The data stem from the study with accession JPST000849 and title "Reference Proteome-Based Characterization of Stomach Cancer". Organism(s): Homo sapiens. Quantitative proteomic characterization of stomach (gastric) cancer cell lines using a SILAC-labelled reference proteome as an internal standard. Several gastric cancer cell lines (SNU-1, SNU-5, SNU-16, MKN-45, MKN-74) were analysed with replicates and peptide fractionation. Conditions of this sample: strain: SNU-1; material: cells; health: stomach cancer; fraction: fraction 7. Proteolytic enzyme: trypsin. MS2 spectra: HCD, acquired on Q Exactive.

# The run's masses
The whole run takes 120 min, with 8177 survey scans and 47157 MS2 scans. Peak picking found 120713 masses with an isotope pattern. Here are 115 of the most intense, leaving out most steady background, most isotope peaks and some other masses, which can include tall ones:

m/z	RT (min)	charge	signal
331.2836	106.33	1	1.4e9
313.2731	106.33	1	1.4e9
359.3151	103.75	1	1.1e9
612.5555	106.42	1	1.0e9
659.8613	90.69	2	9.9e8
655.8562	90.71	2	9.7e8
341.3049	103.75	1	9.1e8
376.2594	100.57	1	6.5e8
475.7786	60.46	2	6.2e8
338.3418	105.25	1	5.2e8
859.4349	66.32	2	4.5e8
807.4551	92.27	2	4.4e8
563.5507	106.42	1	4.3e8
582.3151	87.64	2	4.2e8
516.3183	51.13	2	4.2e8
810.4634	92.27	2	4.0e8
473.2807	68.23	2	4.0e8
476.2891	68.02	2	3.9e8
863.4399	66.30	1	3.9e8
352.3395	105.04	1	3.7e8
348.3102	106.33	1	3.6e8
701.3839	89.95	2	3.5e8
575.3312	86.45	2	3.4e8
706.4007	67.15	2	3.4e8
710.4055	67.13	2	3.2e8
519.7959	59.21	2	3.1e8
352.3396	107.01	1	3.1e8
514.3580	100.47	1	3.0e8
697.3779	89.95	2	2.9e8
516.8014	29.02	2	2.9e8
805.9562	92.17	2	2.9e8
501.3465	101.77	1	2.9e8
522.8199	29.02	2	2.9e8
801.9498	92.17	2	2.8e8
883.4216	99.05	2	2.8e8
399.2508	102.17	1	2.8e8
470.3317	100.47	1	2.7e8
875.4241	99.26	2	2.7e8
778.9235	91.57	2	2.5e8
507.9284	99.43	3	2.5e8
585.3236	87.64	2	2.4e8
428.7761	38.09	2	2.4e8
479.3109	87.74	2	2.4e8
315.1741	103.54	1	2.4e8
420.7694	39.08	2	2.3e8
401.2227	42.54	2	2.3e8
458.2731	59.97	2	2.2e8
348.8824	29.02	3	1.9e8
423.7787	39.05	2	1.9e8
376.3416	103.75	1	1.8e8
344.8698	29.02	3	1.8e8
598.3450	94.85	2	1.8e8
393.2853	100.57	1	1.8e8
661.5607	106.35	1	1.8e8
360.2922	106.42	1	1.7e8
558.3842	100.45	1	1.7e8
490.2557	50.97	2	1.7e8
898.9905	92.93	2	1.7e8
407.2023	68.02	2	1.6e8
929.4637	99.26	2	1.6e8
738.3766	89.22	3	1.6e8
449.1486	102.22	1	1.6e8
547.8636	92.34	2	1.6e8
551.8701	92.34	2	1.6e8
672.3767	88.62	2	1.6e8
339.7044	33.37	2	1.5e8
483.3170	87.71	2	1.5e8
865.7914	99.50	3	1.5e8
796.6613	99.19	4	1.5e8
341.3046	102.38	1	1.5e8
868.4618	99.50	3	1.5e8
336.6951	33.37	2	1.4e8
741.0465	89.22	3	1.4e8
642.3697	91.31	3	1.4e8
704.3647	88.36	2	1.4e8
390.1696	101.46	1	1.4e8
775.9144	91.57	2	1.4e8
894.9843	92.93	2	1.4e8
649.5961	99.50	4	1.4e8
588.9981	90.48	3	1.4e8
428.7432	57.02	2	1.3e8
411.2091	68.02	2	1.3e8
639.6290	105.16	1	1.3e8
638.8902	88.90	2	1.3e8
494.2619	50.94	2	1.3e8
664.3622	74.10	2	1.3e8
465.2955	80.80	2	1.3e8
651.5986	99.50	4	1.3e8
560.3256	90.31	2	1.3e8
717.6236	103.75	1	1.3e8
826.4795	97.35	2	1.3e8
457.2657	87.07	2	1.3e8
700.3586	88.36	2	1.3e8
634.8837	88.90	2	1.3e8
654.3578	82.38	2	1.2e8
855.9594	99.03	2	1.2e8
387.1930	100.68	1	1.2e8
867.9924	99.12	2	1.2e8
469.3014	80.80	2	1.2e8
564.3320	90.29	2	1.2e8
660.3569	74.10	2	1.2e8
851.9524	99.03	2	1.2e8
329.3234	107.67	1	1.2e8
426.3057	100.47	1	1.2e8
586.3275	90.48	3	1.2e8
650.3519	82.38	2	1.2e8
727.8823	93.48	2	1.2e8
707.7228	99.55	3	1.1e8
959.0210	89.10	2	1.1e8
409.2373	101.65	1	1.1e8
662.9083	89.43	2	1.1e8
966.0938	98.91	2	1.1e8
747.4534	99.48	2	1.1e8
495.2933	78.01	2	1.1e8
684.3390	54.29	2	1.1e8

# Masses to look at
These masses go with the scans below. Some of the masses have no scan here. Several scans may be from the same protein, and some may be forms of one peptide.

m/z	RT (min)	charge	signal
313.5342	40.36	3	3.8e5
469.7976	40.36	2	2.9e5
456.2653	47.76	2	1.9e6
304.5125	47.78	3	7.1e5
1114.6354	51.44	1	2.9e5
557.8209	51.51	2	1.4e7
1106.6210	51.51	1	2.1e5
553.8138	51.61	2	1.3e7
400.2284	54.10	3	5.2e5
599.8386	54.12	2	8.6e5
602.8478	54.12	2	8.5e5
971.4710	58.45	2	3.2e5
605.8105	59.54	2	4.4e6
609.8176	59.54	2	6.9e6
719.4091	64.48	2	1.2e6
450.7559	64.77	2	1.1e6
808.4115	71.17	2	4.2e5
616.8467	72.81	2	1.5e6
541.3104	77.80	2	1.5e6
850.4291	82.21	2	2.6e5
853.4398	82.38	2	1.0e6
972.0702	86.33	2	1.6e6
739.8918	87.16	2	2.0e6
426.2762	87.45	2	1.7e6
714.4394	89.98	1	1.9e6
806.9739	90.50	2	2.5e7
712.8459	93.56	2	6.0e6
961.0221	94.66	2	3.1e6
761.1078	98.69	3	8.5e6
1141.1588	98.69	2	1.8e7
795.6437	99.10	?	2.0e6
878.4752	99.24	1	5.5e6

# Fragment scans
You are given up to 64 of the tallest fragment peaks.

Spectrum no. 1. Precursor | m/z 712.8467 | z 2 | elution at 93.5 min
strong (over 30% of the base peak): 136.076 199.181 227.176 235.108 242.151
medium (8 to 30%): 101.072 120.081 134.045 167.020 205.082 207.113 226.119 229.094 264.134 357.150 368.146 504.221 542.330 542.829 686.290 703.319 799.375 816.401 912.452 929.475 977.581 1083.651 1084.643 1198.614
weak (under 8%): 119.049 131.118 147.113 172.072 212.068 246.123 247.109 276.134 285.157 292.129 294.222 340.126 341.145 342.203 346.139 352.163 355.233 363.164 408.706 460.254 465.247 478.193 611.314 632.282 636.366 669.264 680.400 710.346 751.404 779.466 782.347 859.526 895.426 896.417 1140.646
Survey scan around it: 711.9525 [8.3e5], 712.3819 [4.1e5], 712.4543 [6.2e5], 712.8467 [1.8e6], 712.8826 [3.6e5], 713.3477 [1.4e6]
Fragment assignments: {"134.045": "y1", "205.082": "y2", "368.146": "y3", "229.094": "b2", "357.150": "b3", "504.221": "b4", "632.282": "b5", "703.319": "b6", "816.401": "b7", "478.193": "y4-H2O", "212.068": "b2-NH3", "340.126": "b3-NH3", "686.290": "b6-NH3", "799.375": "b7-NH3", "912.452": "b8-NH3", "355.233": "LLQ internal", "460.254": "FQAL internal", "101.072": "imm. Q", "120.081": "imm. F", "136.076": "imm. Y"}
Best match: NNQFQALLQYAD
How sure: almost certain, 99%

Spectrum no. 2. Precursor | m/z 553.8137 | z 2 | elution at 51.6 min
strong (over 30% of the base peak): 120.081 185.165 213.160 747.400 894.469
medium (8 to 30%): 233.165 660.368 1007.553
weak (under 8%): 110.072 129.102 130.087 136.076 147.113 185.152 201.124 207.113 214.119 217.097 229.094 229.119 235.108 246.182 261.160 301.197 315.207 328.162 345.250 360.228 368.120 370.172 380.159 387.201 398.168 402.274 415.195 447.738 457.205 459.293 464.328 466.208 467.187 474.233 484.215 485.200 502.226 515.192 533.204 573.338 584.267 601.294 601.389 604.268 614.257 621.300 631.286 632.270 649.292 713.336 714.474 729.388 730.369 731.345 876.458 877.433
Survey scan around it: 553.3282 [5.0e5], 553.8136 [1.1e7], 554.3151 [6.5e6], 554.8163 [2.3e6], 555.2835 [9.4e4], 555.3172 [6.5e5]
Fragment assignments: {"147.113": "y1", "246.182": "y2", "345.250": "y3", "402.274": "y4", "459.293": "y5", "573.338": "y6", "660.368": "y7", "747.400": "y8", "894.469": "y9", "447.738": "y9(2+)", "1007.553": "y10", "213.160": "b2", "360.228": "b3", "129.102": "y1-H2O", "130.087": "y1-NH3", "729.388": "y8-H2O", "730.369": "y8-NH3", "876.458": "y9-H2O", "185.165": "a2", "207.113": "FS-CO internal", "214.119": "GGV internal", "217.097": "FS-H2O internal", "229.094": "NGG internal", "233.165": "LF-CO internal", "235.108": "FS internal", "261.160": "LF internal", "328.162": "NGGV internal", "120.081": "imm. F"}
Best match: VLFSSNGGVVK
How sure: almost certain, 99%

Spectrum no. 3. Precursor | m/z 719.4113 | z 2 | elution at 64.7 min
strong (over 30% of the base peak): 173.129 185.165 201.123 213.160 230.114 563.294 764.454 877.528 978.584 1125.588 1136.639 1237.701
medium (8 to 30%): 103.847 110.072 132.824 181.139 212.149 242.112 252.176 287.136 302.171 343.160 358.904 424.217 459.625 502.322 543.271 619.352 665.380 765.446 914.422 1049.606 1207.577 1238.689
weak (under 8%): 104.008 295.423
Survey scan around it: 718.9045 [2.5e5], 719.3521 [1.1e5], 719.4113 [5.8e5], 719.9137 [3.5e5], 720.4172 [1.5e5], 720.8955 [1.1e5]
Fragment assignments: {"181.139": "y1", "252.176": "y2", "502.322": "y4", "665.380": "y5", "764.454": "y6", "877.528": "y7", "978.584": "y8", "1049.606": "y9", "1136.639": "y10", "1237.701": "y11", "619.352": "y11(2+)", "201.123": "b2", "302.171": "b3", "543.271": "b6-H2O", "173.129": "a2", "185.165": "IV-CO internal", "213.160": "IV internal", "110.072": "imm. H"}
Best match: TVTSATIVYHLAR[+6.0201]
How sure: almost certain, 99%

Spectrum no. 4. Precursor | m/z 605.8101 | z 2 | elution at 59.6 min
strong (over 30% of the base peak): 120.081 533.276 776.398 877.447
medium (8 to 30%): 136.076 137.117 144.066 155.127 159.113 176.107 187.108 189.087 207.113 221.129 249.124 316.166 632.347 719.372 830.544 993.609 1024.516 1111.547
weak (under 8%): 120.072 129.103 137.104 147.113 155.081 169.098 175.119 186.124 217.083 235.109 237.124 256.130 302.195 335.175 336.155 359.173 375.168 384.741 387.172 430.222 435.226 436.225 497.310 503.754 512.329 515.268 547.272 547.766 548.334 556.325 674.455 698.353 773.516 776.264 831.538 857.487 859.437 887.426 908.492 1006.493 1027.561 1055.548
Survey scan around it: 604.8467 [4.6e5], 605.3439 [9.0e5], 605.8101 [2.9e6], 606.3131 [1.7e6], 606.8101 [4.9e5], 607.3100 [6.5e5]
Fragment assignments: {"147.113": "y1", "335.175": "y3", "436.225": "y4", "533.276": "y5", "632.347": "y6", "719.372": "y7", "776.398": "y8", "877.447": "y9", "1024.516": "y10", "1111.547": "y11", "187.108": "b2", "435.226": "b4", "129.103": "y1-H2O", "515.268": "y5-H2O", "859.437": "y9-H2O", "430.222": "y9-H2O(2+)", "503.754": "y10-H2O(2+)", "547.272": "y11-H2O(2+)", "547.766": "y11-NH3(2+)", "169.098": "b2-H2O", "316.166": "b3-H2O", "159.113": "a2", "207.113": "SF-CO internal", "221.129": "FT-CO internal", "235.109": "SF internal", "249.124": "FT internal", "256.130": "PTG internal", "336.155": "SFT internal", "387.172": "PTGM internal", "120.081": "imm. F"}
Best match: VSFTGSVPTGMK
How sure: almost certain, 99%

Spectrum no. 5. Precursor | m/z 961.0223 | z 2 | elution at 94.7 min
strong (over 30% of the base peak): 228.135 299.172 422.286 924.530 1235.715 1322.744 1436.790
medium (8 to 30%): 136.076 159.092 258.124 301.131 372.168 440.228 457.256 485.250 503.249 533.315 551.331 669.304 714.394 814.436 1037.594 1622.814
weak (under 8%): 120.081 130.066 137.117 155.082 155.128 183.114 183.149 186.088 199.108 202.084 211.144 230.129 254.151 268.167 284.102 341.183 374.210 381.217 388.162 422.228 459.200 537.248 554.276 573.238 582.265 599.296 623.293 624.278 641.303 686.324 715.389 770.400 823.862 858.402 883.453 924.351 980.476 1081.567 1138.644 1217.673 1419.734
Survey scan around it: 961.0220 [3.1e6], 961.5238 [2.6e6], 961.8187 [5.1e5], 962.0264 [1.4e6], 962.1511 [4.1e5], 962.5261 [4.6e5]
Fragment assignments: {"155.128": "y1", "422.286": "y4", "551.331": "y5", "714.394": "y6", "924.530": "y8", "1235.715": "y11", "1322.744": "y12", "1436.790": "y13", "228.135": "b2", "299.172": "b3", "485.250": "b4", "599.296": "b5", "686.324": "b6", "137.117": "y1-H2O", "533.315": "y5-H2O", "582.265": "b5-NH3", "669.304": "b6-NH3", "980.476": "b9-NH3", "457.256": "a4", "155.082": "PG internal", "183.149": "LP-CO internal", "186.088": "NA internal", "199.108": "PT internal", "202.084": "NS internal", "211.144": "LP internal", "230.129": "AW-CO internal", "258.124": "AW internal", "268.167": "PGL internal", "301.131": "WN internal", "372.168": "NAW internal", "374.210": "PIY internal", "388.162": "WNS internal", "459.200": "AWNS internal", "503.249": "PIYE internal", "136.076": "imm. Y", "159.092": "imm. W"}
Best match: INAWNSPTLPIYEPGLK[+8.0142]
How sure: almost certain, 99%

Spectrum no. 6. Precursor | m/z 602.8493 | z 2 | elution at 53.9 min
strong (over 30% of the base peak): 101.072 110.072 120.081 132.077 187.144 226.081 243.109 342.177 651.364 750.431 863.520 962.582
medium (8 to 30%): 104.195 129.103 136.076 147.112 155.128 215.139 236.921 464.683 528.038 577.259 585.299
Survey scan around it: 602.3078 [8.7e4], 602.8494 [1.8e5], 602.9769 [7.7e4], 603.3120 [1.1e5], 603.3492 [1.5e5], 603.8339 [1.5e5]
Fragment assignments: {"651.364": "y5", "750.431": "y6", "863.520": "y7", "962.582": "y8", "243.109": "b2", "342.177": "b3", "226.081": "b2-NH3", "101.072": "imm. Q", "110.072": "imm. H", "120.081": "imm. F"}
Best match: NQVLVFVHSR[+6.0201]
How sure: highly likely, 90%

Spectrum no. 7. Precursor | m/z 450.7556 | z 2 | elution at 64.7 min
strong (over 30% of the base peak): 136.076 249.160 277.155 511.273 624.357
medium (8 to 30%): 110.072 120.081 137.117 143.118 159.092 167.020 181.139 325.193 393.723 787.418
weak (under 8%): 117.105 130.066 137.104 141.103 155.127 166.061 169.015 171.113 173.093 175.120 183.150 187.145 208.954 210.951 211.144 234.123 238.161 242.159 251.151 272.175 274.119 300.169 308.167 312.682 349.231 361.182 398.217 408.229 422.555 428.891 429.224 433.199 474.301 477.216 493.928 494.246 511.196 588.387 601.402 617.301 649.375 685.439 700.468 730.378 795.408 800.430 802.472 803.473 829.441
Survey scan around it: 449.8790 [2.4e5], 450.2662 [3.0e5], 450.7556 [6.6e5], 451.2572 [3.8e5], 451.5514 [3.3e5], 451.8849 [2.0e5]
Fragment assignments: {"181.139": "y1", "238.161": "y2", "325.193": "y3", "511.273": "y4", "624.357": "y5", "312.682": "y5(2+)", "787.418": "y6", "277.155": "b2", "308.167": "y3-NH3", "494.246": "y4-NH3", "249.160": "a2", "272.175": "IW-CO internal", "274.119": "WS internal", "300.169": "IW internal", "136.076": "imm. Y", "159.092": "imm. W"}
Best match: LYIWSGR[+6.0201]
How sure: almost certain, 99%

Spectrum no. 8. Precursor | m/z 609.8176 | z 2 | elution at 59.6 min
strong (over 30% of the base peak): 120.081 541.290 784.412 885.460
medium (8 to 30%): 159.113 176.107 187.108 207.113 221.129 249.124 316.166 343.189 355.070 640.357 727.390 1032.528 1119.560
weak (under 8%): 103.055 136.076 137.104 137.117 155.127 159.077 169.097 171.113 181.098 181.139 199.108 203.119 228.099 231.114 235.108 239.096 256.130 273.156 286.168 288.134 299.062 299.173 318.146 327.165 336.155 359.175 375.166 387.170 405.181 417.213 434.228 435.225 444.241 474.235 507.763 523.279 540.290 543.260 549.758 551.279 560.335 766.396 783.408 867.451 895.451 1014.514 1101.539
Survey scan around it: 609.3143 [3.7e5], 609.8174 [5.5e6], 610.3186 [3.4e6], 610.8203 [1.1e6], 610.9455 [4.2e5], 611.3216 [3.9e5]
Relative to scan 4, the neutral mass is about 8.01 Da heavier. Recurring here: that scan's b2 and b4. Shifted by that mass: scan 4's y1 to 155.127, y3 to 343.189, y4 to 444.241, y5 to 541.290, y6 to 640.357.
Fragment assignments: {"155.127": "y1", "286.168": "y2", "343.189": "y3", "444.241": "y4", "541.290": "y5", "640.357": "y6", "727.390": "y7", "784.412": "y8", "885.460": "y9", "1032.528": "y10", "1119.560": "y11", "187.108": "b2", "435.225": "b4", "137.117": "y1-H2O", "523.279": "y5-H2O", "766.396": "y8-H2O", "867.451": "y9-H2O", "434.228": "y9-H2O(2+)", "1014.514": "y10-H2O", "507.763": "y10-H2O(2+)", "551.279": "y11-H2O(2+)", "169.097": "b2-H2O", "316.166": "b3-H2O", "417.213": "b4-H2O", "474.235": "b5-H2O", "159.113": "a2", "159.077": "TG internal", "171.113": "PT-CO internal", "181.098": "PT-H2O internal", "199.108": "PT internal", "207.113": "SF-CO internal", "221.129": "FT-CO internal", "231.114": "FT-H2O internal", "235.108": "SF internal", "249.124": "FT internal", "256.130": "PTG internal", "318.146": "SFT-H2O internal", "336.155": "SFT internal", "387.170": "PTGM internal", "120.081": "imm. F"}
Best match: VSFTGSVPTGMK[+8.0142]
How sure: almost certain, 99%

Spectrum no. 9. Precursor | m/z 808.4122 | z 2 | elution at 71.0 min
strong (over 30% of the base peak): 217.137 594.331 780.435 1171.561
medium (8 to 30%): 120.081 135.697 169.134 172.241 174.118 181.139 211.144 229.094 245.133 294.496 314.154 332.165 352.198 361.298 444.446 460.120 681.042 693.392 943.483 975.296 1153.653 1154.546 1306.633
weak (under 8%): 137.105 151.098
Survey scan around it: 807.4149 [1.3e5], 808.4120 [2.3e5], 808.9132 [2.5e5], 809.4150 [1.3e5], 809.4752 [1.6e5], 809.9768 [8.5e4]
Fragment assignments: {"181.139": "y1", "594.331": "y5", "693.392": "y6", "780.435": "y7", "943.483": "y8", "1171.561": "y10", "245.133": "b2", "332.165": "b3", "352.198": "y3-NH3", "1154.546": "y10-NH3", "314.154": "b3-H2O", "217.137": "a2", "229.094": "NN internal"}
Best match: MLSLNNYSVPQSTR[+6.0201]
How sure: almost certain, 99%

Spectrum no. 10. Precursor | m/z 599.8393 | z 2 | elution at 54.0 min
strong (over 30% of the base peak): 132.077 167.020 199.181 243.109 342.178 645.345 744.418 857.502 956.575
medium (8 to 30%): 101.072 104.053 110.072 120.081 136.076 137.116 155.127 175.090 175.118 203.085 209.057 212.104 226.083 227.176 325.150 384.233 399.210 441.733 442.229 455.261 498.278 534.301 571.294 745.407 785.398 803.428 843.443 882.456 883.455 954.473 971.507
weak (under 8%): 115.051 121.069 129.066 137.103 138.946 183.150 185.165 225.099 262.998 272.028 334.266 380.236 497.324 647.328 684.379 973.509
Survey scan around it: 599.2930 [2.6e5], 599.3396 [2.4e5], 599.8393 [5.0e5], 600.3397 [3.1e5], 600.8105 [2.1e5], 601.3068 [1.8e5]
Relative to scan 6, the neutral mass is about 6.02 Da lighter. Shared peaks include scan 6's b2 and b3. Moved by the same mass: scan 6's y5 to 645.345, y6 to 744.418, y7 to 857.502, y8 to 956.575.
Fragment assignments: {"175.118": "y1", "399.210": "y3", "498.278": "y4", "645.345": "y5", "744.418": "y6", "857.502": "y7", "956.575": "y8", "243.109": "b2", "342.178": "b3", "455.261": "b4", "534.301": "y9-NH3(2+)", "225.099": "b2-H2O", "226.083": "b2-NH3", "325.150": "b3-NH3", "684.379": "b6-NH3", "101.072": "imm. Q", "110.072": "imm. H", "120.081": "imm. F"}
Best match: NQVLVFVHSR
How sure: almost certain, 99%

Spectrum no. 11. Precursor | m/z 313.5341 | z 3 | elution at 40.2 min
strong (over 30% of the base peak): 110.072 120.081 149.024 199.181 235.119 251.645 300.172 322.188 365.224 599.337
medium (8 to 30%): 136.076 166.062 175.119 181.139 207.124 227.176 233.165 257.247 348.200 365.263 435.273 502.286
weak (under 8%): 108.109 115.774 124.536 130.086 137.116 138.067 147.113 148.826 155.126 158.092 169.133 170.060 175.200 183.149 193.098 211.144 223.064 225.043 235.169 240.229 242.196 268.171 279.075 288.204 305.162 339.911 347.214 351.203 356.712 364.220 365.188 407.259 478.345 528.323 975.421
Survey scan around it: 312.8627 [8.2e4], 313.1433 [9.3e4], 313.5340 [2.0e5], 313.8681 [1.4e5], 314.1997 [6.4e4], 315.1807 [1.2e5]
Fragment assignments: {"181.139": "y1", "268.171": "y2", "365.224": "y3", "502.286": "y4", "251.645": "y4(2+)", "599.337": "y5", "300.172": "y5(2+)", "356.712": "y6(2+)", "227.176": "b2", "347.214": "y3-H2O", "348.200": "y3-NH3", "199.181": "a2", "183.149": "LP-CO internal", "207.124": "PH-CO internal", "211.144": "LP internal", "235.119": "PH internal", "110.072": "imm. H"}
Best match: LLLPHPSR[+6.0201]
How sure: almost certain, 99%

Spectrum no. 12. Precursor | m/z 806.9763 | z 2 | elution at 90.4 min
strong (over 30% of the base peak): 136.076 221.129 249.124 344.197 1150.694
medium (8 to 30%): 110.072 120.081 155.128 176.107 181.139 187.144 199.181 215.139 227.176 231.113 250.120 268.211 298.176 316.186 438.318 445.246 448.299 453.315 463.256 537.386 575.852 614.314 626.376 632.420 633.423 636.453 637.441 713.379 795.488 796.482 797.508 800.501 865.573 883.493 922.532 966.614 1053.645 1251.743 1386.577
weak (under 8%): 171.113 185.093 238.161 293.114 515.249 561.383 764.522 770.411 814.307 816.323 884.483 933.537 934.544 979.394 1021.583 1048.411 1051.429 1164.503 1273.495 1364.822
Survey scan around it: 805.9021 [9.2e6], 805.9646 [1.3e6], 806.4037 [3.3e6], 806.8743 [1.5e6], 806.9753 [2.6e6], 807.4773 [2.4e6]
Fragment assignments: {"155.128": "y1", "268.211": "y2", "438.318": "y4", "537.386": "y5", "636.453": "y6", "764.522": "y7", "966.614": "y9", "1053.645": "y10", "1150.694": "y11", "575.852": "y11(2+)", "1251.743": "y12", "626.376": "y12(2+)", "1364.822": "y13", "249.124": "b2", "463.256": "b4", "231.113": "b2-H2O", "344.197": "b3-H2O", "445.246": "b4-H2O", "221.129": "a2", "171.113": "GI internal", "185.093": "PS internal", "187.144": "TI-CO internal", "199.181": "IL-CO internal", "215.139": "TI internal", "227.176": "IL internal", "298.176": "TIT-H2O internal", "316.186": "TIT internal", "515.249": "PSTTQ internal", "614.314": "PSTTQV internal", "120.081": "imm. F"}
Best match: FTITPSTTQVVGILK[+8.0142]
How sure: almost certain, 99%

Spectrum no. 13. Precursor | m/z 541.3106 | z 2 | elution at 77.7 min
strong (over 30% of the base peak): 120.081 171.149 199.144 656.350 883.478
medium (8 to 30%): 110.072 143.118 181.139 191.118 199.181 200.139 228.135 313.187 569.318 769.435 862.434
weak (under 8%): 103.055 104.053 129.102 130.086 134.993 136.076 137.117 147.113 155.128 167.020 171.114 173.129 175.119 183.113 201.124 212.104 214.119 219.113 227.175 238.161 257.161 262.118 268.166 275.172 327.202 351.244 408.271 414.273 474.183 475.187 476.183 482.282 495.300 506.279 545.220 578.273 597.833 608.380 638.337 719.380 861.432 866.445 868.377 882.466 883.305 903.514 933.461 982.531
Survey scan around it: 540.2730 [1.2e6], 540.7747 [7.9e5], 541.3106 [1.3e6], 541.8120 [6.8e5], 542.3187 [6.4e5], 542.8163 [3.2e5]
Fragment assignments: {"181.139": "y1", "238.161": "y2", "351.244": "y3", "482.282": "y4", "569.318": "y5", "656.350": "y6", "769.435": "y7", "883.478": "y8", "199.144": "b2", "313.187": "b3", "638.337": "y6-H2O", "866.445": "y8-NH3", "171.149": "a2", "143.118": "LG-CO internal", "171.114": "LG internal", "173.129": "IS-CO internal", "183.113": "IS-H2O internal", "200.139": "NI-CO internal", "201.124": "IS internal", "214.119": "VN internal", "228.135": "NI internal", "327.202": "VNI internal", "104.053": "imm. M"}
Best match: VVNISSMLGR[+6.0201]
How sure: almost certain, 99%

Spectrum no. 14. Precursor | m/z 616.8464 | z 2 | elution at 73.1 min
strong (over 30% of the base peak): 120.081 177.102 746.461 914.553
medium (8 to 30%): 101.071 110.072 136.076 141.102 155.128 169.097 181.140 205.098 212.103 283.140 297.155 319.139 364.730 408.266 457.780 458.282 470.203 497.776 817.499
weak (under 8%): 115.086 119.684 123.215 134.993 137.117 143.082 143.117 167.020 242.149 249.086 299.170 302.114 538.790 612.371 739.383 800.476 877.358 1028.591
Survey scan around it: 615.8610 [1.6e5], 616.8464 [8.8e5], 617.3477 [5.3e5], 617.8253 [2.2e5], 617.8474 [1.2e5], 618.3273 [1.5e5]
Fragment assignments: {"181.140": "y1", "408.266": "y3", "746.461": "y6", "817.499": "y7", "914.553": "y8", "457.780": "y8(2+)", "1028.591": "y9", "205.098": "b2", "319.139": "b3", "800.476": "y7-NH3", "302.114": "b3-NH3", "470.203": "b5-NH3", "177.102": "a2", "141.102": "PA-CO internal", "169.097": "PA internal", "212.103": "NP internal", "283.140": "NPA internal", "297.155": "PAQ internal", "101.071": "imm. Q", "120.081": "imm. F", "458.282": "y8(2+)+i"}
Best match: GFNPAQPLNIR[+6.0201]
How sure: almost certain, 98%

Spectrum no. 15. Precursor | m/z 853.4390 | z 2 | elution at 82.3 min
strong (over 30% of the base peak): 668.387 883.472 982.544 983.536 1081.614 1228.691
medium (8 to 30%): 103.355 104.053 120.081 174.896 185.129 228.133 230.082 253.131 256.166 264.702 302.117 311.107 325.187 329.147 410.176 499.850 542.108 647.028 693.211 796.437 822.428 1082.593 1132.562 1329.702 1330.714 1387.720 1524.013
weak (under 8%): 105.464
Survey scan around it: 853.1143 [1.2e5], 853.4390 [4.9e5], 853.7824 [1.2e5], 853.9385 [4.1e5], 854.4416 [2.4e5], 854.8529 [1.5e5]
Fragment assignments: {"668.387": "y5", "796.437": "y6", "883.472": "y7", "982.544": "y8", "1081.614": "y9", "1228.691": "y10", "1329.702": "y11", "302.117": "b3-H2O", "228.133": "LN internal", "325.187": "PLN internal", "104.053": "imm. M", "120.081": "imm. F", "1330.714": "y11+i"}
Best match: MSTGTFVVSQPLNYR[+6.0201]
How sure: almost certain, 99%

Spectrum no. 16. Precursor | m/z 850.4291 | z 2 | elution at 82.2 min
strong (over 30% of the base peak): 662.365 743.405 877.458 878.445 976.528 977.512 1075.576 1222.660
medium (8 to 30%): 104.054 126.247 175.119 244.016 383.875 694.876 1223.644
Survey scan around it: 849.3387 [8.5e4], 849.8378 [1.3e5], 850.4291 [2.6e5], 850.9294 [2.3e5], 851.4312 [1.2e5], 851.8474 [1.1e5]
Compared with scan 15, this peptide measures about 6.02 Da lighter. Shifted by that mass: scan 15's y5 to 662.365, y7 to 877.458, y8 to 976.528, y9 to 1075.576, y10 to 1222.660.
Fragment assignments: {"175.119": "y1", "662.365": "y5", "877.458": "y7", "976.528": "y8", "1075.576": "y9", "1222.660": "y10", "104.054": "imm. M"}
Best match: MSTGTFVVSQPLNYR
How sure: highly likely, 90%

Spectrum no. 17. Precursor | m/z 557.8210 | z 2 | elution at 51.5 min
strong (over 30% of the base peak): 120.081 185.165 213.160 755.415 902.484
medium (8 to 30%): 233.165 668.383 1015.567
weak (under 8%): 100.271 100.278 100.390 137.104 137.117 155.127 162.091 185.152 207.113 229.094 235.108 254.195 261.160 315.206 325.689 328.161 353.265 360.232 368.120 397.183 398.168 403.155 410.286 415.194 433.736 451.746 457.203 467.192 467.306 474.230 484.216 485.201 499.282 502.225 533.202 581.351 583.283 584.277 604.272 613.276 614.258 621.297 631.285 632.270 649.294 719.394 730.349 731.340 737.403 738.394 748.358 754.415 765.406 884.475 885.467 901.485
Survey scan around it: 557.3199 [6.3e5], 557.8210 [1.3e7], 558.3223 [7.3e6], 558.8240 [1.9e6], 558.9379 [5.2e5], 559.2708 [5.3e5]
Compared with scan 2, this peptide measures about 8.01 Da heavier. Recurring here: that scan's b2 and b3. Shifted by that mass: scan 2's y1 to 155.127, y2 to 254.195, y3 to 353.265, y4 to 410.286, y5 to 467.306.
Fragment assignments: {"155.127": "y1", "254.195": "y2", "353.265": "y3", "410.286": "y4", "467.306": "y5", "581.351": "y6", "668.383": "y7", "755.415": "y8", "902.484": "y9", "451.746": "y9(2+)", "1015.567": "y10", "213.160": "b2", "360.232": "b3", "137.117": "y1-H2O", "325.689": "y7-H2O(2+)", "737.403": "y8-H2O", "738.394": "y8-NH3", "884.475": "y9-H2O", "499.282": "y10-H2O(2+)", "185.165": "a2", "207.113": "FS-CO internal", "229.094": "NGG internal", "233.165": "LF-CO internal", "235.108": "FS internal", "261.160": "LF internal", "328.161": "NGGV internal", "120.081": "imm. F"}
Best match: VLFSSNGGVVK[+8.0142]
How sure: almost certain, 99%

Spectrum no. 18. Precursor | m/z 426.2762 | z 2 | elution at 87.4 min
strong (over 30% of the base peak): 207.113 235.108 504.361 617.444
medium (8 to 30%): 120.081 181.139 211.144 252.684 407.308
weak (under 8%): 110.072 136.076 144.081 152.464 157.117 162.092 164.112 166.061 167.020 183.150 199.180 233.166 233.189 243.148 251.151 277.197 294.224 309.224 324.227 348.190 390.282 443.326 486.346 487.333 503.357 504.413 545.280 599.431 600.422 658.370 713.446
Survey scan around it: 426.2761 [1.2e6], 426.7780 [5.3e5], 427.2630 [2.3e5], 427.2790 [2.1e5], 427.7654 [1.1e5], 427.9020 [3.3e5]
Fragment assignments: {"181.139": "y1", "294.224": "y2", "407.308": "y3", "504.361": "y4", "252.684": "y4(2+)", "617.444": "y5", "309.224": "y5(2+)", "235.108": "b2", "348.190": "b3", "164.112": "y1-NH3", "277.197": "y2-NH3", "390.282": "y3-NH3", "486.346": "y4-H2O", "487.333": "y4-NH3", "600.422": "y5-NH3", "207.113": "a2", "183.150": "LP-CO internal", "211.144": "LP internal", "324.227": "LPL internal", "120.081": "imm. F"}
Best match: SFLPLIR[+6.0201]
How sure: about even, 45%
Alternative assignments: SFLPILR[+6.0201] - about even, 45%; SFIPLLR[+6.0201] - less likely, 5%
I/L variants: identical fragment masses.

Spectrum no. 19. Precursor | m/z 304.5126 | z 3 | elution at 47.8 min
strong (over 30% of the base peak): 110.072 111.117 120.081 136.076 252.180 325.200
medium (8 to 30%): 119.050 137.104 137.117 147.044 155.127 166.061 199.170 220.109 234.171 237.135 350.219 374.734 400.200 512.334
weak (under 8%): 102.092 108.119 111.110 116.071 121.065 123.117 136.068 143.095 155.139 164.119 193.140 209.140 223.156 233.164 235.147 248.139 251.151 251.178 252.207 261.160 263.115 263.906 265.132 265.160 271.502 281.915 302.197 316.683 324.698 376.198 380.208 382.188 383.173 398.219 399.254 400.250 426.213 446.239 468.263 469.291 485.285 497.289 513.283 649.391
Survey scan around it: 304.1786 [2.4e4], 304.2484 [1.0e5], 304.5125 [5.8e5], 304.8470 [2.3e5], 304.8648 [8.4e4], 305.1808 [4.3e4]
Fragment assignments: {"155.127": "y1", "252.180": "y2", "399.254": "y3", "512.334": "y4", "649.391": "y5", "325.200": "y5(2+)", "374.734": "y6(2+)", "400.200": "b3", "513.283": "b4", "137.117": "y1-H2O", "234.171": "y2-H2O", "316.683": "y5-NH3(2+)", "382.188": "b3-H2O", "248.139": "b4-H2O(2+)", "235.147": "a2", "485.285": "a4", "209.140": "VH-CO internal", "223.156": "HL-CO internal", "233.164": "LF-CO internal", "237.135": "VH internal", "251.151": "HL internal", "261.160": "LF internal", "350.219": "VHL internal", "398.219": "HLF internal", "497.289": "VHLF internal", "110.072": "imm. H", "120.081": "imm. F", "136.076": "imm. Y"}
Best match: YVHLFPK[+8.0142]
How sure: almost certain, 99%

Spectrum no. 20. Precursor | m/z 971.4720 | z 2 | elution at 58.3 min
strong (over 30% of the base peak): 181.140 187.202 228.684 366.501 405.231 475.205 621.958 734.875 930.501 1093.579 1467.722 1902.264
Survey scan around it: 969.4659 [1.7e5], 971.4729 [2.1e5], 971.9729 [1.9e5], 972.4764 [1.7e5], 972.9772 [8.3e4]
Fragment assignments: {"181.140": "y1", "405.231": "y3", "1093.579": "y9", "1467.722": "y12", "475.205": "b4"}
Best match: MTQNPNYYNLQGISHR[+6.0201]
How sure: about even, 60%

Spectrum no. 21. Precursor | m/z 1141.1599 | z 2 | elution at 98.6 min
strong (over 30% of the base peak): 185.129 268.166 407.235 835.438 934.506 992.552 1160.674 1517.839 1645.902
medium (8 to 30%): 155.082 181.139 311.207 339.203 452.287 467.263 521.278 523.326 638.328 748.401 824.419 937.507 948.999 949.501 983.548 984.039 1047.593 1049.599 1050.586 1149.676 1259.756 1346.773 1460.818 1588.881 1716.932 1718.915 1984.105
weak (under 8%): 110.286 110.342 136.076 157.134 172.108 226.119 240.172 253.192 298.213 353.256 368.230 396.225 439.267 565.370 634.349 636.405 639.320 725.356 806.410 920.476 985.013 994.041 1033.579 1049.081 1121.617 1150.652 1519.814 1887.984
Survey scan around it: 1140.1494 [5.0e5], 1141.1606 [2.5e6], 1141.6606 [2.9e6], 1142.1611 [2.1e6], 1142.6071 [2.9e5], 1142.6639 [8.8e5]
Fragment assignments: {"181.139": "y1", "407.235": "y3", "521.278": "y4", "748.401": "y6", "835.438": "y7", "934.506": "y8", "1047.593": "y9", "1160.674": "y10", "1346.773": "y12", "1460.818": "y13", "1517.839": "y14", "1588.881": "y15", "1645.902": "y16", "1716.932": "y17", "1984.105": "y20", "992.552": "y20(2+)", "185.129": "b2", "298.213": "b3", "452.287": "b5", "565.370": "b6", "636.405": "b7", "983.548": "y20-H2O(2+)", "984.039": "y20-NH3(2+)", "157.134": "a2", "155.082": "PG internal", "268.166": "IPG internal", "339.203": "AIPG internal", "396.225": "PGLAG internal", "467.263": "PGLAGA internal"}
Best match: IAIPGLAGAGNSVLLVSNLNPER[+6.0201]
How sure: highly likely, 90%

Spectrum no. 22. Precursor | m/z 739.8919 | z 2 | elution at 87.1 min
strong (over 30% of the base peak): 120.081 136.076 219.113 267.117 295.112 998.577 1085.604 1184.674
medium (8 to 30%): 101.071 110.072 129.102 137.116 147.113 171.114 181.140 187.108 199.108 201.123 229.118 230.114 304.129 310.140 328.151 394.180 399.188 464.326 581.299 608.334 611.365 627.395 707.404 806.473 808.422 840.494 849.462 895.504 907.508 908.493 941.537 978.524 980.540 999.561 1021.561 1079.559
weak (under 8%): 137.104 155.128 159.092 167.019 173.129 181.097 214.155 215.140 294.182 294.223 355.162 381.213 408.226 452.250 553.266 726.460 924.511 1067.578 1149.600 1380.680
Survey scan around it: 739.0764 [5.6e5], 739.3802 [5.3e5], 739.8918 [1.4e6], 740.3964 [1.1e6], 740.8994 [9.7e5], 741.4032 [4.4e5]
Fragment assignments: {"181.140": "y1", "294.223": "y2", "464.326": "y4", "627.395": "y5", "726.460": "y6", "840.494": "y7", "941.537": "y8", "998.577": "y9", "1085.604": "y10", "1184.674": "y11", "295.112": "b2", "394.180": "b3", "924.511": "y8-NH3", "1067.578": "y10-H2O", "267.117": "a2", "171.114": "GI internal", "187.108": "VS internal", "136.076": "imm. Y"}
Best match: YMVSGTNVYGILR[+6.0201]
How sure: almost certain, 99%

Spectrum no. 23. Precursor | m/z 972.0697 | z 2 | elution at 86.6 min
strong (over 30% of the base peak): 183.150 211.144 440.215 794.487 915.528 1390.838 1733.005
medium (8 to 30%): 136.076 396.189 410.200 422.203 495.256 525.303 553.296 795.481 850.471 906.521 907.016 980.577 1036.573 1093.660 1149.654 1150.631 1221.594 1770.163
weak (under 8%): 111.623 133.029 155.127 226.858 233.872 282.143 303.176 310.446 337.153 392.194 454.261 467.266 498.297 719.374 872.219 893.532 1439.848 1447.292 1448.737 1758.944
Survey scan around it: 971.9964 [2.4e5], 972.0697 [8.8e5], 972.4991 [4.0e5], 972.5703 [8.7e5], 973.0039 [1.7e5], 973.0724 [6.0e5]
Fragment assignments: {"155.127": "y1", "794.487": "y8", "980.577": "y10", "1093.660": "y11", "1390.838": "y14", "1733.005": "y18", "915.528": "y19(2+)", "211.144": "b2", "553.296": "b6", "850.471": "b9", "1149.654": "b12", "906.521": "y19-H2O(2+)", "907.016": "y19-NH3(2+)", "183.150": "a2", "525.303": "a6", "282.143": "PPS internal", "440.215": "PPSSA internal"}
Best match: IPPSSAPTVLSVPAGTTIVK[+8.0142]
How sure: highly likely, 90%

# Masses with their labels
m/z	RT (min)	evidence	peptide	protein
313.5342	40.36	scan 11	LLLPHPSR[+6.0201]	NUP160
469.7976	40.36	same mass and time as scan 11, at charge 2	LLLPHPSR[+6.0201]	NUP160
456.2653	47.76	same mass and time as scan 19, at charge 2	YVHLFPK[+8.0142]	SNRNP200
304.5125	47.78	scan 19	YVHLFPK[+8.0142]	SNRNP200
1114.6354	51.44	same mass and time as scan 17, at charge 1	VLFSSNGGVVK[+8.0142]	PTBP1
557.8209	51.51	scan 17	VLFSSNGGVVK[+8.0142]	PTBP1
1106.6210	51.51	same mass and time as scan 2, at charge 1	VLFSSNGGVVK	PTBP1
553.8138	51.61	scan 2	VLFSSNGGVVK	PTBP1
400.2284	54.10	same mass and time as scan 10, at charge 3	NQVLVFVHSR	SNRNP200
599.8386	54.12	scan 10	NQVLVFVHSR	SNRNP200
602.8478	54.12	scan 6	NQVLVFVHSR[+6.0201]	SNRNP200
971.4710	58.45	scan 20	MTQNPNYYNLQGISHR[+6.0201] (uncertain)	SNRNP200, if the peptide is right
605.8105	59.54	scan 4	VSFTGSVPTGMK	ALDH9A1
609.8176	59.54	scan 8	VSFTGSVPTGMK[+8.0142]	ALDH9A1
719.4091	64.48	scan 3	TVTSATIVYHLAR[+6.0201]	UPF1
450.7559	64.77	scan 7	LYIWSGR[+6.0201]	HCFC1
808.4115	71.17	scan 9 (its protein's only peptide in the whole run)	MLSLNNYSVPQSTR[+6.0201]	PARP9 (rests on one peptide)
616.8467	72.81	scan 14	GFNPAQPLNIR[+6.0201]	NUP160
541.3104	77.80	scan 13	VVNISSMLGR[+6.0201]	BDH1
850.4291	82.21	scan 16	MSTGTFVVSQPLNYR	ALDH9A1
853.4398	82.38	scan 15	MSTGTFVVSQPLNYR[+6.0201]	ALDH9A1
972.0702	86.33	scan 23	IPPSSAPTVLSVPAGTTIVK[+8.0142]	HCFC1
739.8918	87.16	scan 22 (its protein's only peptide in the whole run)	YMVSGTNVYGILR[+6.0201]	GPAA1 (rests on one peptide)
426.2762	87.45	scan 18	SFLPLIR[+6.0201] (I or L uncertain)	BDH1 (or a close relative)
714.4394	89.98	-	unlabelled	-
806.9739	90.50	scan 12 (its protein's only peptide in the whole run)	FTITPSTTQVVGILK[+8.0142]	CAPZA2 (rests on one peptide)
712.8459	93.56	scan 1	NNQFQALLQYAD	PTBP1 (or a close relative)
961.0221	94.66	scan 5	INAWNSPTLPIYEPGLK[+8.0142]	UGDH
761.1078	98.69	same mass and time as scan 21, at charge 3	IAIPGLAGAGNSVLLVSNLNPER[+6.0201]	PTBP1
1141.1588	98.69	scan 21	IAIPGLAGAGNSVLLVSNLNPER[+6.0201]	PTBP1
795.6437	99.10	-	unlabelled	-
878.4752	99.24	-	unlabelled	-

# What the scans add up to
- Scans 1, 2, 17 and 21: 3 peptides of Polypyrimidine tract-binding protein 1 (PTBP1, P26599). These scans cover residues 219-230, 352-374 and 498-508 of its 557 residues. 1 of the peptides could also come from a close relative.
- Scans 4, 8, 15 and 16: 2 peptides of 4-trimethylaminobutyraldehyde dehydrogenase (ALDH9A1, P49189). These scans cover residues 1-15 and 228-239 of its 494 residues.
- Scans 6, 10 and 19: 2 peptides of U5 small nuclear ribonucleoprotein 200 kDa helicase (SNRNP200, O75643). These scans cover residues 719-728 and 1177-1183 of its 2136 residues. Scan 20 may belong here too.
- Scans 7 and 23: 2 peptides of Host cell factor 1 (HCFC1, P51610). These scans cover residues 334-340 and 559-578 of its 2035 residues.
- Scans 11 and 14: 2 peptides of Nuclear pore complex protein Nup160 (NUP160, Q12769). These scans cover residues 164-171 and 690-700 of its 1436 residues.
- Scans 13 and 18: 2 peptides of D-beta-hydroxybutyrate dehydrogenase, mitochondrial (BDH1, Q02338). These scans cover residues 178-184 and 190-199 of its 343 residues. 1 of the peptides could also come from a close relative.